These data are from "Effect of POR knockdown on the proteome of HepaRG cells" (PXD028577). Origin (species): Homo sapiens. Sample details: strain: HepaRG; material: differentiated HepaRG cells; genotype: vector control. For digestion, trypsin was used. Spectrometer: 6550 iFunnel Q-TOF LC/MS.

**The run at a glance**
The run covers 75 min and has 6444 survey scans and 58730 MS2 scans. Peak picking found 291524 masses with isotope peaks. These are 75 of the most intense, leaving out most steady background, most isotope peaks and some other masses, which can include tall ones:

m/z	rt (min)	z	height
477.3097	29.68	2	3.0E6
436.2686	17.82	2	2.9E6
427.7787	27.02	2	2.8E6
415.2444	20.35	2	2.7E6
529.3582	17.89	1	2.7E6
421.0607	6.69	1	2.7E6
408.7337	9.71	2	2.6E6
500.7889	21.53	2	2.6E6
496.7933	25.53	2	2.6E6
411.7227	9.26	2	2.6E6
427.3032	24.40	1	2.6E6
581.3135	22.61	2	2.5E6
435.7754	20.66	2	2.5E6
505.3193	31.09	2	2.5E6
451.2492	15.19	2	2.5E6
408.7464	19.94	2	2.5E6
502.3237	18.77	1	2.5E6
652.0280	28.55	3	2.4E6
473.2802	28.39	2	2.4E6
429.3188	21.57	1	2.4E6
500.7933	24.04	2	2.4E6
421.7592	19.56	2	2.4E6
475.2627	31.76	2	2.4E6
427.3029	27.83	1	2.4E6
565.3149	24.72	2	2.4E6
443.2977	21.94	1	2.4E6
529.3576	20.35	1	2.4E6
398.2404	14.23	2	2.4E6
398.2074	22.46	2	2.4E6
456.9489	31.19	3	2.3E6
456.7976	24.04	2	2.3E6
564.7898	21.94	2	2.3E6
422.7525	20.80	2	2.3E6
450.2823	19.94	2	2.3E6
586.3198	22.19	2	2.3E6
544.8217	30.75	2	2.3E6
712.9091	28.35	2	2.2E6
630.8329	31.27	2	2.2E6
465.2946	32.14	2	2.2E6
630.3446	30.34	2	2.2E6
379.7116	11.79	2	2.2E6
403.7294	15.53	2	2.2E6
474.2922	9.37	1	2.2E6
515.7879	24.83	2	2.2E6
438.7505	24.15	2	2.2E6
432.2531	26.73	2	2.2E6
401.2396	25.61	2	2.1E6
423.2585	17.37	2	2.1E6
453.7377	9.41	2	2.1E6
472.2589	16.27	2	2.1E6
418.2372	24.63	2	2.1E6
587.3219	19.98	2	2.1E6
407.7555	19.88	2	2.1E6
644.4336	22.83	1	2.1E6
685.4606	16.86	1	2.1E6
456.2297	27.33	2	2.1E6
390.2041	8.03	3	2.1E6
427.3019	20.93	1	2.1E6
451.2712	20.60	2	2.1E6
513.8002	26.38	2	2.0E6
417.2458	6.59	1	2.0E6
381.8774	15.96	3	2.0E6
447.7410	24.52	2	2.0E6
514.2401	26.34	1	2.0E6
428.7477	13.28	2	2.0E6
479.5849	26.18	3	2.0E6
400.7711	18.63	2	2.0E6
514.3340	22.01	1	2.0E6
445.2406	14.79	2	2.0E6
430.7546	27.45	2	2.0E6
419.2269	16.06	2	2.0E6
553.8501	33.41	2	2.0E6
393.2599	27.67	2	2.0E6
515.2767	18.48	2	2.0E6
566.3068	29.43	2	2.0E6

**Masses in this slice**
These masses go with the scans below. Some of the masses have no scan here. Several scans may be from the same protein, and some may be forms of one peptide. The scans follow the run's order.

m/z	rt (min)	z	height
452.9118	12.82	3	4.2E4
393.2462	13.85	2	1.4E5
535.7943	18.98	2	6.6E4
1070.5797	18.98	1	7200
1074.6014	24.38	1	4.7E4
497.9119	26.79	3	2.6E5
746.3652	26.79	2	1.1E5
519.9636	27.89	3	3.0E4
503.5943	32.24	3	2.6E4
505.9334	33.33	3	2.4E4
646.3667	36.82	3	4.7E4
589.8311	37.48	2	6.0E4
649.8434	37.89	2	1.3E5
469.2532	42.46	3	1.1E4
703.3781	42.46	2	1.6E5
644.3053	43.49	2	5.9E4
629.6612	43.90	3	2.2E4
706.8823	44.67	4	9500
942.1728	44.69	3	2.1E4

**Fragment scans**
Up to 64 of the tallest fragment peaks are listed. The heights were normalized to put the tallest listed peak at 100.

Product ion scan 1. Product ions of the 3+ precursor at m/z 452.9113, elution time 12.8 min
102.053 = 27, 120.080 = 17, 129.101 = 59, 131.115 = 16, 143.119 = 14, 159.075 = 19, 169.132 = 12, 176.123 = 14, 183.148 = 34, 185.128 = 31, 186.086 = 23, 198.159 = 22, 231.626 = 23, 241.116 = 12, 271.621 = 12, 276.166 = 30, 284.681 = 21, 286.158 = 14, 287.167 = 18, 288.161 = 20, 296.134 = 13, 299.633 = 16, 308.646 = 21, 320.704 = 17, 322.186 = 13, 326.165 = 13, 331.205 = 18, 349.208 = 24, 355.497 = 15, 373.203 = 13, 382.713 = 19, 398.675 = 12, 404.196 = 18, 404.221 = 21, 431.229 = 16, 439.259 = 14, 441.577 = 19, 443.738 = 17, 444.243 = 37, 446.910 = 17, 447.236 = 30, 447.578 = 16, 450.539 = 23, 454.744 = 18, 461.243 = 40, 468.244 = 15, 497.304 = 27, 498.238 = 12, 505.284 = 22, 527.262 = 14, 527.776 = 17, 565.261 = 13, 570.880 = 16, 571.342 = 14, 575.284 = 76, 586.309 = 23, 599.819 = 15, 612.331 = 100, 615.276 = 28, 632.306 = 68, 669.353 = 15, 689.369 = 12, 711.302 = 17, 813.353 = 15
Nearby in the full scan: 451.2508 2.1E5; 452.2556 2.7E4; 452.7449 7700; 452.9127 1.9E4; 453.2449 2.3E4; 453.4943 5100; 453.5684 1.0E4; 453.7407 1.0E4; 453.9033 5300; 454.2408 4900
Interpretation: GTKPIDLGNGQTR, probability 99%
What each peak is: b(2) at 159.075 | y(2) at 276.166 | b(3) at 287.167 | y(7)++ at 373.203 | b(8)-H2O++ at 382.713 | y(3) at 404.221 | prec-H2O+++ at 446.910 | prec-NH3+++ at 447.236 | y(4) at 461.243 | b(10)-H2O++ at 468.244 | b(5) at 497.304 | y(10)-NH3++ at 527.262 | y(5) at 575.284 | y(11)++ at 599.819 | b(6) at 612.331 | y(6)-NH3 at 615.276 | y(6) at 632.306

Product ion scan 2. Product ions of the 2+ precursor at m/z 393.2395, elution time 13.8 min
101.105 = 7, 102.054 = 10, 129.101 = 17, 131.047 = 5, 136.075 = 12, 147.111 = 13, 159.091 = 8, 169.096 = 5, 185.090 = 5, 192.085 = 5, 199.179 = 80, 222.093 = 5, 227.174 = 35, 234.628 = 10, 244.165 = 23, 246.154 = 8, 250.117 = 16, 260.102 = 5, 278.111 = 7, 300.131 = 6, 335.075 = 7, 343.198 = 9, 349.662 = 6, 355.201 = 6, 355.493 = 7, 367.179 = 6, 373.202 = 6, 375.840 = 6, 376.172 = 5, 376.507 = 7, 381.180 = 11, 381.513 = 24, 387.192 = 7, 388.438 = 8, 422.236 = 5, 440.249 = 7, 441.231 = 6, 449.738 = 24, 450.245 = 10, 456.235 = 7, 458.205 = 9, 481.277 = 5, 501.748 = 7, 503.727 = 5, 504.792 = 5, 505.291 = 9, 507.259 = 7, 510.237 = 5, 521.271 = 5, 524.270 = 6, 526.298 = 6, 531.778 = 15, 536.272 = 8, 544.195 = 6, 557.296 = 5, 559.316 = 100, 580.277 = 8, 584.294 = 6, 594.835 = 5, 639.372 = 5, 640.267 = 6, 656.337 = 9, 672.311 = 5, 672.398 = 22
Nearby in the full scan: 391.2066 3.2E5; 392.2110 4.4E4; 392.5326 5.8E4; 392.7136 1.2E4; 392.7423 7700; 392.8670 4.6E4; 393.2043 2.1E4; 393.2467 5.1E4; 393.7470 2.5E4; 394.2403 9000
Interpretation: not identified

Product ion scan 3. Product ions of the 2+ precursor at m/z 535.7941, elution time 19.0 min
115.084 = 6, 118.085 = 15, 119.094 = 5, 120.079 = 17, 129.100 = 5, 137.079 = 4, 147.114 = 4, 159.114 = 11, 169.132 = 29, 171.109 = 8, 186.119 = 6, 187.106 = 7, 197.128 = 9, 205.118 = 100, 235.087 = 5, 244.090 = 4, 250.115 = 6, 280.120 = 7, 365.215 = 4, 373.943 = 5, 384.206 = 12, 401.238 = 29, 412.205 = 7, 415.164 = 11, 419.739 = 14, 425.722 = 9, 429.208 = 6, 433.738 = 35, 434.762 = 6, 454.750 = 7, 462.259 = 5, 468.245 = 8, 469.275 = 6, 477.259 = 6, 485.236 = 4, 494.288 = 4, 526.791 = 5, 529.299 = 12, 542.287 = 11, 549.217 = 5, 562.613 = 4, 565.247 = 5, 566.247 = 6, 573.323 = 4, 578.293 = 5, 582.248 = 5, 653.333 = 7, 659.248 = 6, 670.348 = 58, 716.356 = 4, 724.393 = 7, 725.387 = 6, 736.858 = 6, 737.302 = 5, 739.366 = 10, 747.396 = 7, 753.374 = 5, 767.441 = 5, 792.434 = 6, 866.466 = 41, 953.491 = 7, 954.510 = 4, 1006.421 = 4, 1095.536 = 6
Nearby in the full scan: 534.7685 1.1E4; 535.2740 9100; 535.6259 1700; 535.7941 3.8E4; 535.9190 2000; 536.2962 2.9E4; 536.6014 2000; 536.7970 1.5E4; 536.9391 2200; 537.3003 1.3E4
Interpretation: GKGGEIQPVSV, probability 99%
What each peak is: y(1) at 118.085 | internal-PV-CO at 169.132 | y(2)-H2O at 187.106 | internal-PV at 197.128 | y(2) at 205.118 | internal-GGE at 244.090 | b(8)++ at 384.206 | y(4) at 401.238 | b(5) at 429.208 | b(9)++ at 433.738 | b(10)-H2O++ at 468.245 | b(10)++ at 477.259 | prec-H2O++ at 526.791 | y(5) at 529.299 | b(6) at 542.287 | b(7)-NH3 at 653.333 | b(7) at 670.348 | b(9) at 866.466 | b(10) at 953.491

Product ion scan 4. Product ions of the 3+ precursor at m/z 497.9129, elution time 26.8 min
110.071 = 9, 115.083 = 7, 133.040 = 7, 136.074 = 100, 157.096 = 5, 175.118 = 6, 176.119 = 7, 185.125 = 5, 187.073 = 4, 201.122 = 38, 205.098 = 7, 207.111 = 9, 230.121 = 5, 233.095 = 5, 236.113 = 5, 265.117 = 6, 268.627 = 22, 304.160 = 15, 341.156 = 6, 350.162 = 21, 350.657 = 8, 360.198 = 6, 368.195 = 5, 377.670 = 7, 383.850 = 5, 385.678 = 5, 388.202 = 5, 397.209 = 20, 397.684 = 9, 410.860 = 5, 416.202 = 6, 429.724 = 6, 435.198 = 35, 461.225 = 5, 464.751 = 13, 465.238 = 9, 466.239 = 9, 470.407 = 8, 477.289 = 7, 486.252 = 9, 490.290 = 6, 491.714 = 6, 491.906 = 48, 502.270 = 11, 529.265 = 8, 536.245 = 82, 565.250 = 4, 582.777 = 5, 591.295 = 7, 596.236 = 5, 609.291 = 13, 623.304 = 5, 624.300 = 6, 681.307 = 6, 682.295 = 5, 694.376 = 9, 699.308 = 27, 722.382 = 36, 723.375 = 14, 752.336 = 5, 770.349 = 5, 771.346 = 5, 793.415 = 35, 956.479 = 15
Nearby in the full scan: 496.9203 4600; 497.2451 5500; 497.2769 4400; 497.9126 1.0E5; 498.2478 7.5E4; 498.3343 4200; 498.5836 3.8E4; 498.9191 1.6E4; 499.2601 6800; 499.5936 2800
Interpretation: DIVHSGLAYTMER, probability 99%
What each peak is: immonium H at 110.071 | immonium Y at 136.074 | y(1) at 175.118 | a(2) at 201.122 | internal-TM-CO at 205.098 | internal-TM at 233.095 | internal-YT at 265.117 | y(4)++ at 268.627 | y(2) at 304.160 | y(5)-H2O++ at 341.156 | y(5)++ at 350.162 | y(6)++ at 385.678 | b(8)-H2O++ at 388.202 | b(8)++ at 397.209 | y(3) at 435.198 | b(4) at 465.238 | prec-H2O+++ at 491.906 | b(10)++ at 529.265 | y(4) at 536.245 | y(10)++ at 582.777 | b(6)-H2O at 591.295 | b(6) at 609.291 | y(11)-H2O++ at 623.304 | y(5)-H2O at 681.307 | y(5)-NH3 at 682.295 | y(5) at 699.308 | b(7) at 722.382 | y(6)-H2O at 752.336 | y(6) at 770.349 | b(8) at 793.415 | b(9) at 956.479

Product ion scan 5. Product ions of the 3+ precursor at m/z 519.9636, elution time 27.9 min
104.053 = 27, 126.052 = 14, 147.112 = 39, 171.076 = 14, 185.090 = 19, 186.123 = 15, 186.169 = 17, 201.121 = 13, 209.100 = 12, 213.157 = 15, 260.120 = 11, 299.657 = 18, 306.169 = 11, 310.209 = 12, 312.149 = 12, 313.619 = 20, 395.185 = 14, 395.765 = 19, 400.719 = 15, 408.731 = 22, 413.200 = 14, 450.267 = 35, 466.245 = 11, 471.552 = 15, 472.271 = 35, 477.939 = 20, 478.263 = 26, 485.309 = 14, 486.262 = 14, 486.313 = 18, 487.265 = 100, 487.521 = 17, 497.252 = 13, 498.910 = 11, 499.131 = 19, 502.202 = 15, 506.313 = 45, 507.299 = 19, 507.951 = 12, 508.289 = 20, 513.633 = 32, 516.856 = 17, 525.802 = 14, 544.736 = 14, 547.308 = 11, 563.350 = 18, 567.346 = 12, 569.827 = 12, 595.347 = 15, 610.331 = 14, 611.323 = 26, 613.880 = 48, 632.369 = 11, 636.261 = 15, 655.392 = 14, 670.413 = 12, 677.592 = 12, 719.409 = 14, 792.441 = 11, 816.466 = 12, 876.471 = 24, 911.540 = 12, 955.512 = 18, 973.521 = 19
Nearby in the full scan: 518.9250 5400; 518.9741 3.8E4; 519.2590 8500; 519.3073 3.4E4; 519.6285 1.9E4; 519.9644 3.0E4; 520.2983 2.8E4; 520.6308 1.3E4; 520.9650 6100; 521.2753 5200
Interpretation: TGTVLIPGTTQLTQK, probability 90%
What each peak is: y(1) at 147.112 | b(3) at 260.120 | b(5) at 472.271 | y(9)-H2O++ at 478.263 | y(9)++ at 487.265 | b(6)-H2O at 567.346 | y(8) at 876.471 | y(9)-H2O at 955.512 | y(9) at 973.521

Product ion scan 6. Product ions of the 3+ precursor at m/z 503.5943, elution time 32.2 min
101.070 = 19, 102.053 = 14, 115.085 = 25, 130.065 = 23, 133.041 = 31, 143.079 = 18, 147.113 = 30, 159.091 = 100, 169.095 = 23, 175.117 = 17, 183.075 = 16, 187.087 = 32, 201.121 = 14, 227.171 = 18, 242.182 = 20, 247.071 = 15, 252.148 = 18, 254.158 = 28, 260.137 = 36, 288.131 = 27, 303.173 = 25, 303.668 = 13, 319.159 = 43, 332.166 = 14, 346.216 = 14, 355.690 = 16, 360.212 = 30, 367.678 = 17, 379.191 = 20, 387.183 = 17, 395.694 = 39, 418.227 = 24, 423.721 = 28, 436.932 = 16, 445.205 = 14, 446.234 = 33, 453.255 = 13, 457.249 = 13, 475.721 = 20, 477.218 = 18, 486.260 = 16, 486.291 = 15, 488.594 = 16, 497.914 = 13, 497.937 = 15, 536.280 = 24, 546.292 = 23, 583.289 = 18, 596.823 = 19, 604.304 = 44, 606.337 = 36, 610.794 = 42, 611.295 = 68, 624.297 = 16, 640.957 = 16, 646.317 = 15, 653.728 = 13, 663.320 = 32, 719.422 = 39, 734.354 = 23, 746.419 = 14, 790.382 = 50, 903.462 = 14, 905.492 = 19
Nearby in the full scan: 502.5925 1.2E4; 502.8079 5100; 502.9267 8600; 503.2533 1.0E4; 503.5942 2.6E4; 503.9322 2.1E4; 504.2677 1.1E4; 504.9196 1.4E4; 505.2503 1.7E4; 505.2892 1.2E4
Interpretation: FANILSEAC(+57.02)SLQR, probability 90%
What each peak is: immonium Q at 101.070 | immonium E at 102.053 | immonium C(cam) at 133.041 | y(1) at 175.117 | y(4)++ at 252.148 | y(2) at 303.173 | y(5)++ at 332.166 | y(6)++ at 367.678 | b(4) at 446.234 | y(8)++ at 475.721 | y(4)-NH3 at 486.260 | prec-NH3+++ at 497.914 | y(5) at 663.320 | y(6) at 734.354

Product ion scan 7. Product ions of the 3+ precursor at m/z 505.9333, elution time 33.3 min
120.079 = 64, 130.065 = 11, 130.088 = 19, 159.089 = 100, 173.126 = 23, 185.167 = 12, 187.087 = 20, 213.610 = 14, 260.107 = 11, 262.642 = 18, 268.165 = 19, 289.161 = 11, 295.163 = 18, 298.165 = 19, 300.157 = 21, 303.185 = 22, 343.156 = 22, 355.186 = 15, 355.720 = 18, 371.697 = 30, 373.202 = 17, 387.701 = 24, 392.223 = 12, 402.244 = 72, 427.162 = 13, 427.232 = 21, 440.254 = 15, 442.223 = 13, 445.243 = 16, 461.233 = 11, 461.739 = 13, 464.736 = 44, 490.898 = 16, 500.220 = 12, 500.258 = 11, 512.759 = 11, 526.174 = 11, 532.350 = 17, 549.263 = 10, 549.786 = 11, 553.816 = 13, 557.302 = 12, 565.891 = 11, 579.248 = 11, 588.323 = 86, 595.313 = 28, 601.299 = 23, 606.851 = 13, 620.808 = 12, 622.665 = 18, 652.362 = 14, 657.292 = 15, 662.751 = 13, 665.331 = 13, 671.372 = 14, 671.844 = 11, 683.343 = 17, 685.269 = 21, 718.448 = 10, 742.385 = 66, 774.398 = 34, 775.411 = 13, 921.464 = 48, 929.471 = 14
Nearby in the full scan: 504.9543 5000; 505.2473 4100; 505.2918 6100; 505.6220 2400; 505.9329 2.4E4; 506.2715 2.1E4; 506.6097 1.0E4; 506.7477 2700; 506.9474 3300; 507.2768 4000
Interpretation: KPSNPAFWWINR, probability 98%
What each peak is: immonium F at 120.079 | immonium W at 159.089 | b(5)++ at 262.642 | y(2) at 289.161 | b(6)++ at 298.165 | b(7)++ at 371.697 | y(5)++ at 387.701 | y(3) at 402.244 | b(4) at 427.232 | y(6)++ at 461.233 | y(6)++ 13C at 461.739 | b(8)++ at 464.736 | prec-NH3+++ at 500.258 | b(9)-NH3++ at 549.263 | y(4) at 588.323 | b(6) at 595.313 | b(7) at 742.385 | y(5) at 774.398 | y(6) at 921.464

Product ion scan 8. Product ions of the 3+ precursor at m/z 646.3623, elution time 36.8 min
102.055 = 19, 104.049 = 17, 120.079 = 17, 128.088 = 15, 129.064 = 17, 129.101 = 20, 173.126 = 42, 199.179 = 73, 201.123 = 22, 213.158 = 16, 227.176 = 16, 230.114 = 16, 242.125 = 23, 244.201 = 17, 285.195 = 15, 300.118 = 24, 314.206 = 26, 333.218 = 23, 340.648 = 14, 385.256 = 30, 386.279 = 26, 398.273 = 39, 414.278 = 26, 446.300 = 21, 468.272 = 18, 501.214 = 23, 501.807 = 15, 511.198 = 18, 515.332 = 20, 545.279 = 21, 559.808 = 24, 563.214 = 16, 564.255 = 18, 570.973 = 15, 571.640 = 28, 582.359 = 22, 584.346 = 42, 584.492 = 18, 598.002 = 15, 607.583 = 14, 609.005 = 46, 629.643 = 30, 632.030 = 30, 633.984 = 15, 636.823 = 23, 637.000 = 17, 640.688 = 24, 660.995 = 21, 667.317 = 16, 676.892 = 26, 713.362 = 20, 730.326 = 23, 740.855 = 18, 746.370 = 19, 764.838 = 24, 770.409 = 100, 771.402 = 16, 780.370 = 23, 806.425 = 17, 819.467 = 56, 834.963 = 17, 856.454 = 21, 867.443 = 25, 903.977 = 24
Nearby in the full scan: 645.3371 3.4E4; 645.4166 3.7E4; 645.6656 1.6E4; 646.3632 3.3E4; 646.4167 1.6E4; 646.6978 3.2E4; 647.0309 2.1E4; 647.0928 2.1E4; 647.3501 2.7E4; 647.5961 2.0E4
Interpretation: unassigned

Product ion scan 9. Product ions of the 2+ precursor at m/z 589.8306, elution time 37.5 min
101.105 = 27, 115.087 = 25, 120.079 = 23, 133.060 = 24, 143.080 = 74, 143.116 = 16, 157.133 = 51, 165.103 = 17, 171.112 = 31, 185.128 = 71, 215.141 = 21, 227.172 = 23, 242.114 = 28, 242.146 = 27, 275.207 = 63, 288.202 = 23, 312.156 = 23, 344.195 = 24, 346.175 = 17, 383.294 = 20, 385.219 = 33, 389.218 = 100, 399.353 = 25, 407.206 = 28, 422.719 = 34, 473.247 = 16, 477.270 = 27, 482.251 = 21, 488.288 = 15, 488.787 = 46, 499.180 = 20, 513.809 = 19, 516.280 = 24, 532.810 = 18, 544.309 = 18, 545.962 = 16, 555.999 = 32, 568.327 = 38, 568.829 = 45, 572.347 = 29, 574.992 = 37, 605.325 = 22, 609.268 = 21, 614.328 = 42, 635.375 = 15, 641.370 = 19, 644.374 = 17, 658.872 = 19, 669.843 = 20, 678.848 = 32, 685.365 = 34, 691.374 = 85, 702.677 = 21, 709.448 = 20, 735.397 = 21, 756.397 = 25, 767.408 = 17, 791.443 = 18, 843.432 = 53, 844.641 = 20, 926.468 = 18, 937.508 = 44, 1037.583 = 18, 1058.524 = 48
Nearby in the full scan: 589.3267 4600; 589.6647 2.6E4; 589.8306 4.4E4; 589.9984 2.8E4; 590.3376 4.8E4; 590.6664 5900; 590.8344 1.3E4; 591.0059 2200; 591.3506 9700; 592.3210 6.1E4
Interpretation: AIGFVMVDAKK, probability 95%
What each peak is: immonium F at 120.079 | a(2) at 157.133 | b(2) at 185.128 | b(3) at 242.146 | y(2) at 275.207 | b(4) at 389.218 | b(5) at 488.288 | y(6) at 691.374 | y(8) at 937.508

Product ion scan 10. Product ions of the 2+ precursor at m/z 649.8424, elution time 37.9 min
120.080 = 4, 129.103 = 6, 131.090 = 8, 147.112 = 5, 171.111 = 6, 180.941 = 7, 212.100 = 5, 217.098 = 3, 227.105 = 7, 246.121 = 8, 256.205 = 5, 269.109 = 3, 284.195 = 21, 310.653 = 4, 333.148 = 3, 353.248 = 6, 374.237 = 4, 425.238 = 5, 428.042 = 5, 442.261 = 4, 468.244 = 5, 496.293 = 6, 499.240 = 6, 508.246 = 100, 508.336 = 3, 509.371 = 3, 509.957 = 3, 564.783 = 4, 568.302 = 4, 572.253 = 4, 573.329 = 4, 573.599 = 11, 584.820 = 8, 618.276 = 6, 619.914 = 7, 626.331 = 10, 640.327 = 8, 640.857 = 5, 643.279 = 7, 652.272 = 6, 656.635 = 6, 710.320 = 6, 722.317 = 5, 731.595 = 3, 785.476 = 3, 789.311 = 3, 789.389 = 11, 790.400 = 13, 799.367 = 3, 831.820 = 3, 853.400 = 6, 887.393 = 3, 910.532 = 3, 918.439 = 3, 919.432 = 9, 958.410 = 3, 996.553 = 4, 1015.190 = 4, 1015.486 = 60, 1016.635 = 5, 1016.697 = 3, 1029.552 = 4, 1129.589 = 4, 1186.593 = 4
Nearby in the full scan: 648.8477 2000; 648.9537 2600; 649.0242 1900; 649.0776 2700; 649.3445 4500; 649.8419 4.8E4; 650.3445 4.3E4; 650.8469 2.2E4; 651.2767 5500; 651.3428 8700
Interpretation: LGIPEYFNFAK, probability 99%
What each peak is: immonium F at 120.080 | y(1)-H2O at 129.103 | y(1) at 147.112 | b(2) at 171.111 | a(3) at 256.205 | b(3) at 284.195 | y(8)-H2O++ at 499.240 | y(8)++ at 508.246 | y(9)++ at 564.783 | y(5) at 626.331 | y(6) at 789.389 | y(7) at 918.439 | y(8) at 1015.486

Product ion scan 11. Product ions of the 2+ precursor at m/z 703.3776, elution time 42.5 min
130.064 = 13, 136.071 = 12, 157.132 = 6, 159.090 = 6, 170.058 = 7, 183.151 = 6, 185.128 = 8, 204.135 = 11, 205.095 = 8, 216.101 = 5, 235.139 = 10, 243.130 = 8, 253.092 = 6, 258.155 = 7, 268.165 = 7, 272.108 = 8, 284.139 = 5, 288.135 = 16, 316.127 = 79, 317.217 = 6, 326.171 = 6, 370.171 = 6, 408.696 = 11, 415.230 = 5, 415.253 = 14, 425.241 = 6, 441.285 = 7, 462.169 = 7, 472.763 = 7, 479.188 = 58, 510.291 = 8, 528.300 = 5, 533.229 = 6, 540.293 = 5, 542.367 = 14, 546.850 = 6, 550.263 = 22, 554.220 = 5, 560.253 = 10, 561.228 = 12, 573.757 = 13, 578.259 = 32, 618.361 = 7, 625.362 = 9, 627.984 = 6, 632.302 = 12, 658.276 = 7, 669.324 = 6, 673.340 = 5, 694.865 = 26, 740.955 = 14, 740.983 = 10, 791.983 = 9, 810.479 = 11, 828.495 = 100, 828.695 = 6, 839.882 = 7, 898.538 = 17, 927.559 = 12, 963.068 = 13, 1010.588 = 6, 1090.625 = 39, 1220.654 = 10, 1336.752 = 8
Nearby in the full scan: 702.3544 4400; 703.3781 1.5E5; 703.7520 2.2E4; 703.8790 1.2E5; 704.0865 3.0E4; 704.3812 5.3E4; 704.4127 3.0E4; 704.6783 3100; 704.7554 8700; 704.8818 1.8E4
Interpretation: WEYVPLGPFLGK, probability 99%
What each peak is: immonium W at 159.090 | y(2) at 204.135 | internal-PLG at 268.165 | a(2) at 288.135 | b(2) at 316.127 | y(3) at 317.217 | internal-LGPF at 415.230 | b(3) at 479.188 | a(4) at 550.263 | b(4)-H2O at 560.253 | b(4) at 578.259 | y(6) at 618.361 | prec-NH3++ at 694.865 | y(8) at 828.495 | y(9) at 927.559 | y(10) at 1090.625

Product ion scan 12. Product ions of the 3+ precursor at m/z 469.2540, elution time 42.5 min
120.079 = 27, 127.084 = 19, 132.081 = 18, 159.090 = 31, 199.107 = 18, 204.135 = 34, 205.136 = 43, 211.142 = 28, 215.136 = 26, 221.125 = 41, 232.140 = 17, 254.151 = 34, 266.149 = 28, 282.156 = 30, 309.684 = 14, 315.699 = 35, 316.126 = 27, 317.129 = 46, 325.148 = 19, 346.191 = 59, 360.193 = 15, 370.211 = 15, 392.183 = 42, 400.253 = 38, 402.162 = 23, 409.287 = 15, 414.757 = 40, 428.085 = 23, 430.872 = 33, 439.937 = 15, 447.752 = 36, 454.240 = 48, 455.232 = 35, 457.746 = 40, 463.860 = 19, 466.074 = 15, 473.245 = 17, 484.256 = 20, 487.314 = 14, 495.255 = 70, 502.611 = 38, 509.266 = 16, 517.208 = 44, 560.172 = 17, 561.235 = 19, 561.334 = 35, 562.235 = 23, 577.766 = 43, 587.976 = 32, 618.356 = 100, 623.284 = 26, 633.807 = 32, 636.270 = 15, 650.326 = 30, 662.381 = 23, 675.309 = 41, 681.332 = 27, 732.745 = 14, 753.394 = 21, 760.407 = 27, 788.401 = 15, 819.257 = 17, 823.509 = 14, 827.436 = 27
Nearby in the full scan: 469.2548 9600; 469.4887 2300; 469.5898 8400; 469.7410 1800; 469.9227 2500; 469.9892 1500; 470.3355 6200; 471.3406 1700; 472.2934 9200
Same neutral mass as scan 11, at another charge and at about the same time. Recurring here: scan 11's b(2), y(2) and y(6).
Interpretation: WEYVPLGPFLGK, probability 99%
What each peak is: immonium F at 120.079 | immonium W at 159.090 | y(2) at 204.135 | y(6)++ at 309.684 | b(2) at 316.126 | y(8)++ at 414.757 | y(5) at 561.334 | y(6) at 618.356 | b(5) at 675.309 | b(6) at 788.401

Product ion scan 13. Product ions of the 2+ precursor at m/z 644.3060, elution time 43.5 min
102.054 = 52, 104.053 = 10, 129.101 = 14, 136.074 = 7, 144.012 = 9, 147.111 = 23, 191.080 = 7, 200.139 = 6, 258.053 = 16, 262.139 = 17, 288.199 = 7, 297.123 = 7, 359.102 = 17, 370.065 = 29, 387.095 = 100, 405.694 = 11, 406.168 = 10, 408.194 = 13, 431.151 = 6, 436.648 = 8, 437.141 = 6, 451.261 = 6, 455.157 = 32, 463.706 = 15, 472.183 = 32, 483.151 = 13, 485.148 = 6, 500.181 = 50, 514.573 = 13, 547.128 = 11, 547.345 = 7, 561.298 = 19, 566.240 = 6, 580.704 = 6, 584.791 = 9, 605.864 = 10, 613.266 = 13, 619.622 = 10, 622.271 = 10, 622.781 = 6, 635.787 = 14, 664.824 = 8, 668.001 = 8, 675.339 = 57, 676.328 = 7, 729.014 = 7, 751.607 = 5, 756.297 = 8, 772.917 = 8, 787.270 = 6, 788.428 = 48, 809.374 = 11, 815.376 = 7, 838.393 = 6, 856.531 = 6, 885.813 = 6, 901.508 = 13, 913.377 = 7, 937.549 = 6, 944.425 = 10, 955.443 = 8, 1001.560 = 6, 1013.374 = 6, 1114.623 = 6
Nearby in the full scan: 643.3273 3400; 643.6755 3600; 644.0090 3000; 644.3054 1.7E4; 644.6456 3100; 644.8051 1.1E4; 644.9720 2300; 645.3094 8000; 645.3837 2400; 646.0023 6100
Interpretation: C(+39.99)NEIINWLDK, probability 75%
What each peak is: immonium E at 102.054 | y(1)-H2O at 129.101 | y(1) at 147.111 | b(2) at 258.053 | y(2) at 262.139 | a(3) at 359.102 | b(3)-NH3 at 370.065 | b(3) at 387.095 | y(7)++ at 451.261 | a(4) at 472.183 | b(4)-NH3 at 483.151 | b(4) at 500.181 | y(4) at 561.298 | b(5) at 613.266 | prec-NH3++ at 635.787 | y(5) at 675.339 | y(6) at 788.428 | y(7) at 901.508 | b(7) at 913.377

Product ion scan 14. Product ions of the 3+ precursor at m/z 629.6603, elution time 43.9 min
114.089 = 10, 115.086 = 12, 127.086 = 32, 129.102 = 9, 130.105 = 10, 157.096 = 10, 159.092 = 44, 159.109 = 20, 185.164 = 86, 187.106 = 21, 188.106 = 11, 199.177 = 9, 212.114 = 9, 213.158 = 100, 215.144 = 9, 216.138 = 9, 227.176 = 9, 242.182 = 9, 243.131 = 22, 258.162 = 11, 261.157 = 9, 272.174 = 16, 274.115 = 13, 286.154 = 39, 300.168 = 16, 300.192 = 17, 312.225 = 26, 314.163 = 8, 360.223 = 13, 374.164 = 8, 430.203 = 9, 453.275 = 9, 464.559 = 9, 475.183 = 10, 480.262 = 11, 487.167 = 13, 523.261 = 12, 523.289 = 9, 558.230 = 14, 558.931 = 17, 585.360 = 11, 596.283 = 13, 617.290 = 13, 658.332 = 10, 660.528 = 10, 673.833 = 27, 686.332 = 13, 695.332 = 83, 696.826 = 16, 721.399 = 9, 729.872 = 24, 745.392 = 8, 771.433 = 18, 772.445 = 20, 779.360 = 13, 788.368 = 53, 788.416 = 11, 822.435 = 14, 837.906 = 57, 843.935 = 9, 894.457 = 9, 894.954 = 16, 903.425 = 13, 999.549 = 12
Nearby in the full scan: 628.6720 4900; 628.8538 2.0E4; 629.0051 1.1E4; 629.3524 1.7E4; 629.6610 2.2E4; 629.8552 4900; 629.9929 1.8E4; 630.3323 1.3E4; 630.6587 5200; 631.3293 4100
Interpretation: VLVWPTEFSHWMNIK, probability 90%
What each peak is: y(1)-H2O at 129.102 | immonium W at 159.092 | a(2) at 185.164 | b(2) at 213.158 | internal-VW at 286.154 | b(3) at 312.225 | y(9)++ at 596.283 | y(11)-H2O++ at 686.332 | y(11)++ at 695.332 | y(12)-H2O++ at 779.360 | y(12)++ at 788.368 | y(13)++ at 837.906 | y(14)++ at 894.457 | y(14)++ 13C at 894.954

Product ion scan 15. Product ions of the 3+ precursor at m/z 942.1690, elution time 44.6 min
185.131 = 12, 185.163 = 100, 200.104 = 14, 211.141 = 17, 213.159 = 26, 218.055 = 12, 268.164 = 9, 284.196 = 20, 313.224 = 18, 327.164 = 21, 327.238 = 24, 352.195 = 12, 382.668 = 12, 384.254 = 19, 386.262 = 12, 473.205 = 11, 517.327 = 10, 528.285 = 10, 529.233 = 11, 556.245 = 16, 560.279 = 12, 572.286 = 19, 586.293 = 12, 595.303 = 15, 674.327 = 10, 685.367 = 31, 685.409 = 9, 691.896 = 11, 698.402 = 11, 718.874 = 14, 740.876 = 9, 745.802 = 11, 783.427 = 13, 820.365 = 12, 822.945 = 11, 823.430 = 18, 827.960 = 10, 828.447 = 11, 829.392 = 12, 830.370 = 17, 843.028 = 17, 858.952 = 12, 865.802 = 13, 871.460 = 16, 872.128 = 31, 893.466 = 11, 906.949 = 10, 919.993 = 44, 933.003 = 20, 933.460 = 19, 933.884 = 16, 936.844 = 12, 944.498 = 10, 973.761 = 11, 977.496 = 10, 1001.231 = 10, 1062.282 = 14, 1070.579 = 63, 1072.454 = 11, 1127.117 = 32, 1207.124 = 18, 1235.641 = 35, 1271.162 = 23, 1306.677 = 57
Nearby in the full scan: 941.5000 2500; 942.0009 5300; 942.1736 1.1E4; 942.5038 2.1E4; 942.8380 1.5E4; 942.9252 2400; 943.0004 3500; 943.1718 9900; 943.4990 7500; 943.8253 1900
Interpretation: IVAAGC(+57.02)IPLTLGGDHTITYPILQAMAK, probability 90%
What each peak is: a(2) at 185.163 | internal-AAG at 200.104 | b(2) at 213.159 | b(3) at 284.196 | internal-HTI at 352.195 | b(6) at 572.286 | b(7) at 685.367 | y(25)+++ at 871.460 | y(20)++ at 1070.579 | y(21)++ at 1127.117 | y(22)++ at 1207.124 | y(23)++ at 1235.641 | y(24)++ at 1271.162 | y(25)++ at 1306.677

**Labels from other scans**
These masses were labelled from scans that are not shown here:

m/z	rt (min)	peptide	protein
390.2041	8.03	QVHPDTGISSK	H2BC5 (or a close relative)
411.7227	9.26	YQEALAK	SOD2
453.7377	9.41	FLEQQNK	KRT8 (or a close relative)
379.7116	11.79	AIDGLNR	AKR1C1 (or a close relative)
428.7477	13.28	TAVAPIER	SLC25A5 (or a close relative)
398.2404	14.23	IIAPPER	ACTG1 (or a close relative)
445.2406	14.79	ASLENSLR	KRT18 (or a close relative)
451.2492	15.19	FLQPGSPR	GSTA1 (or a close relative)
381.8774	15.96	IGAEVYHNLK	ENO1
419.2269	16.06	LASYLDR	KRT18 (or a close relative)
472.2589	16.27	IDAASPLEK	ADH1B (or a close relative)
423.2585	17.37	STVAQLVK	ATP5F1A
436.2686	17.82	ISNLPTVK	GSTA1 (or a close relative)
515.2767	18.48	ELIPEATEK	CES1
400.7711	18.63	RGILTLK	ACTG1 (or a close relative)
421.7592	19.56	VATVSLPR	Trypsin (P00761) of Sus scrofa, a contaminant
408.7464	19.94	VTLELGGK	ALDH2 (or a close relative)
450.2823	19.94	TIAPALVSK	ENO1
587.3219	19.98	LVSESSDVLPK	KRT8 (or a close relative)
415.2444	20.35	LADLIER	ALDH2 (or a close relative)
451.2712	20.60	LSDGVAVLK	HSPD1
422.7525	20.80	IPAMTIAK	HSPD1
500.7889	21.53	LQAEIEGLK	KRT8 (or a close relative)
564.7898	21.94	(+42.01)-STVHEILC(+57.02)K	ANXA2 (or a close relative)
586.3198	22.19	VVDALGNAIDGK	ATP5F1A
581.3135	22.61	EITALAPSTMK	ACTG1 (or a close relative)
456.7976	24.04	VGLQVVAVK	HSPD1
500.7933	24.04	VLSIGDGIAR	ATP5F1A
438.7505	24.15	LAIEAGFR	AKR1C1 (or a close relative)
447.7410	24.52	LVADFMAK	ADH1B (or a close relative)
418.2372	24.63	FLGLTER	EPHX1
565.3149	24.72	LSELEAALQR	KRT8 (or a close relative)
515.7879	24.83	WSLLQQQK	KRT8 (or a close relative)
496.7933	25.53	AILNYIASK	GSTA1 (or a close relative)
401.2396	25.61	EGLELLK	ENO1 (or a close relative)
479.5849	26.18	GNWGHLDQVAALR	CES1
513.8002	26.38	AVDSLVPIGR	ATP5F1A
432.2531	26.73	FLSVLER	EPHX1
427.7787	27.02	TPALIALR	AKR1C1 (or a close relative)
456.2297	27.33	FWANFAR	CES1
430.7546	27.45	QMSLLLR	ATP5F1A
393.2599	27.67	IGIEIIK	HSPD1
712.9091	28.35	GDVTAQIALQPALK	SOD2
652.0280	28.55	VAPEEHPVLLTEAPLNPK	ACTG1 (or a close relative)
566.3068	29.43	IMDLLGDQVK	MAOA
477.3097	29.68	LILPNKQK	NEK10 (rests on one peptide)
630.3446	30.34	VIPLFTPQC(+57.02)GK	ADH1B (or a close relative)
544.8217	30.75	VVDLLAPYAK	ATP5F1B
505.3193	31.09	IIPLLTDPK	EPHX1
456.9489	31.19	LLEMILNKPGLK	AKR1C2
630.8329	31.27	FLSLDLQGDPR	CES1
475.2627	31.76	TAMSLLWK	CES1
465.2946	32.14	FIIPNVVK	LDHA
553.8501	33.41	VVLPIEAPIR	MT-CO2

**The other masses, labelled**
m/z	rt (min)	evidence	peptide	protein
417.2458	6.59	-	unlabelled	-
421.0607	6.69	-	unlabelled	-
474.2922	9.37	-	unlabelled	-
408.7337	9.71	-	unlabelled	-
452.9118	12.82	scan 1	GTKPIDLGNGQTR	FAH
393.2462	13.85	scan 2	unlabelled	-
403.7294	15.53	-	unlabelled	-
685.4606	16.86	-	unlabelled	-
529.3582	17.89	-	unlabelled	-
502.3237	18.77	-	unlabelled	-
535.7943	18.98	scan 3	GKGGEIQPVSV	HSPE1
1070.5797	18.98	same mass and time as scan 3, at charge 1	GKGGEIQPVSV	HSPE1
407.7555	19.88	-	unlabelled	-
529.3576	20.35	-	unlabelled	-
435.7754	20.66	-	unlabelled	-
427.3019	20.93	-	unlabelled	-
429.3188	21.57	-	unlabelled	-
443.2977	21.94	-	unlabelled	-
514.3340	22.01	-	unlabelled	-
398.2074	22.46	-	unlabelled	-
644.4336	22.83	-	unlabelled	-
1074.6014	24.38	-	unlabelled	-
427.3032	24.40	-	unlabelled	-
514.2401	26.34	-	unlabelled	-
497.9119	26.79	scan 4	DIVHSGLAYTMER	GLUD1
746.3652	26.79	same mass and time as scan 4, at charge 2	DIVHSGLAYTMER	GLUD1
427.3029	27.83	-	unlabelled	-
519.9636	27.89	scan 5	TGTVLIPGTTQLTQK	ACSM3
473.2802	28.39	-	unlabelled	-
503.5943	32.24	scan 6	FANILSEAC(+57.02)SLQR	ACSM3
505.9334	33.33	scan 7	KPSNPAFWWINR	ACSM3
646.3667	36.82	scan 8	unlabelled	-
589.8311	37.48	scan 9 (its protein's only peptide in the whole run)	AIGFVMVDAKK	CASQ2 (rests on one peptide)
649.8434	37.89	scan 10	LGIPEYFNFAK	ACSM3
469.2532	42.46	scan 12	WEYVPLGPFLGK	FAH
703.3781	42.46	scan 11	WEYVPLGPFLGK	FAH
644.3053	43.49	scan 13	C(+39.99)NEIINWLDK (uncertain)	HSPA8, if the peptide is right
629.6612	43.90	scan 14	VLVWPTEFSHWMNIK	UGT2B4
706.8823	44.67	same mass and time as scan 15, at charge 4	IVAAGC(+57.02)IPLTLGGDHTITYPILQAMAK	AGMAT
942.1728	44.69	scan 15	IVAAGC(+57.02)IPLTLGGDHTITYPILQAMAK	AGMAT

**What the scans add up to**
- Scans 1, 11 and 12: 2 peptides of Fumarylacetoacetase (FAH, P16930). These scans cover residues 242-253 and 369-381 of its 419 residues.
- Scans 5, 6, 7 and 10: 4 peptides of Acyl-coenzyme A synthetase ACSM3, mitochondrial (ACSM3, Q53FZ2). These scans cover residues 52-62, 77-88, 107-119 and 143-157 of its 586 residues.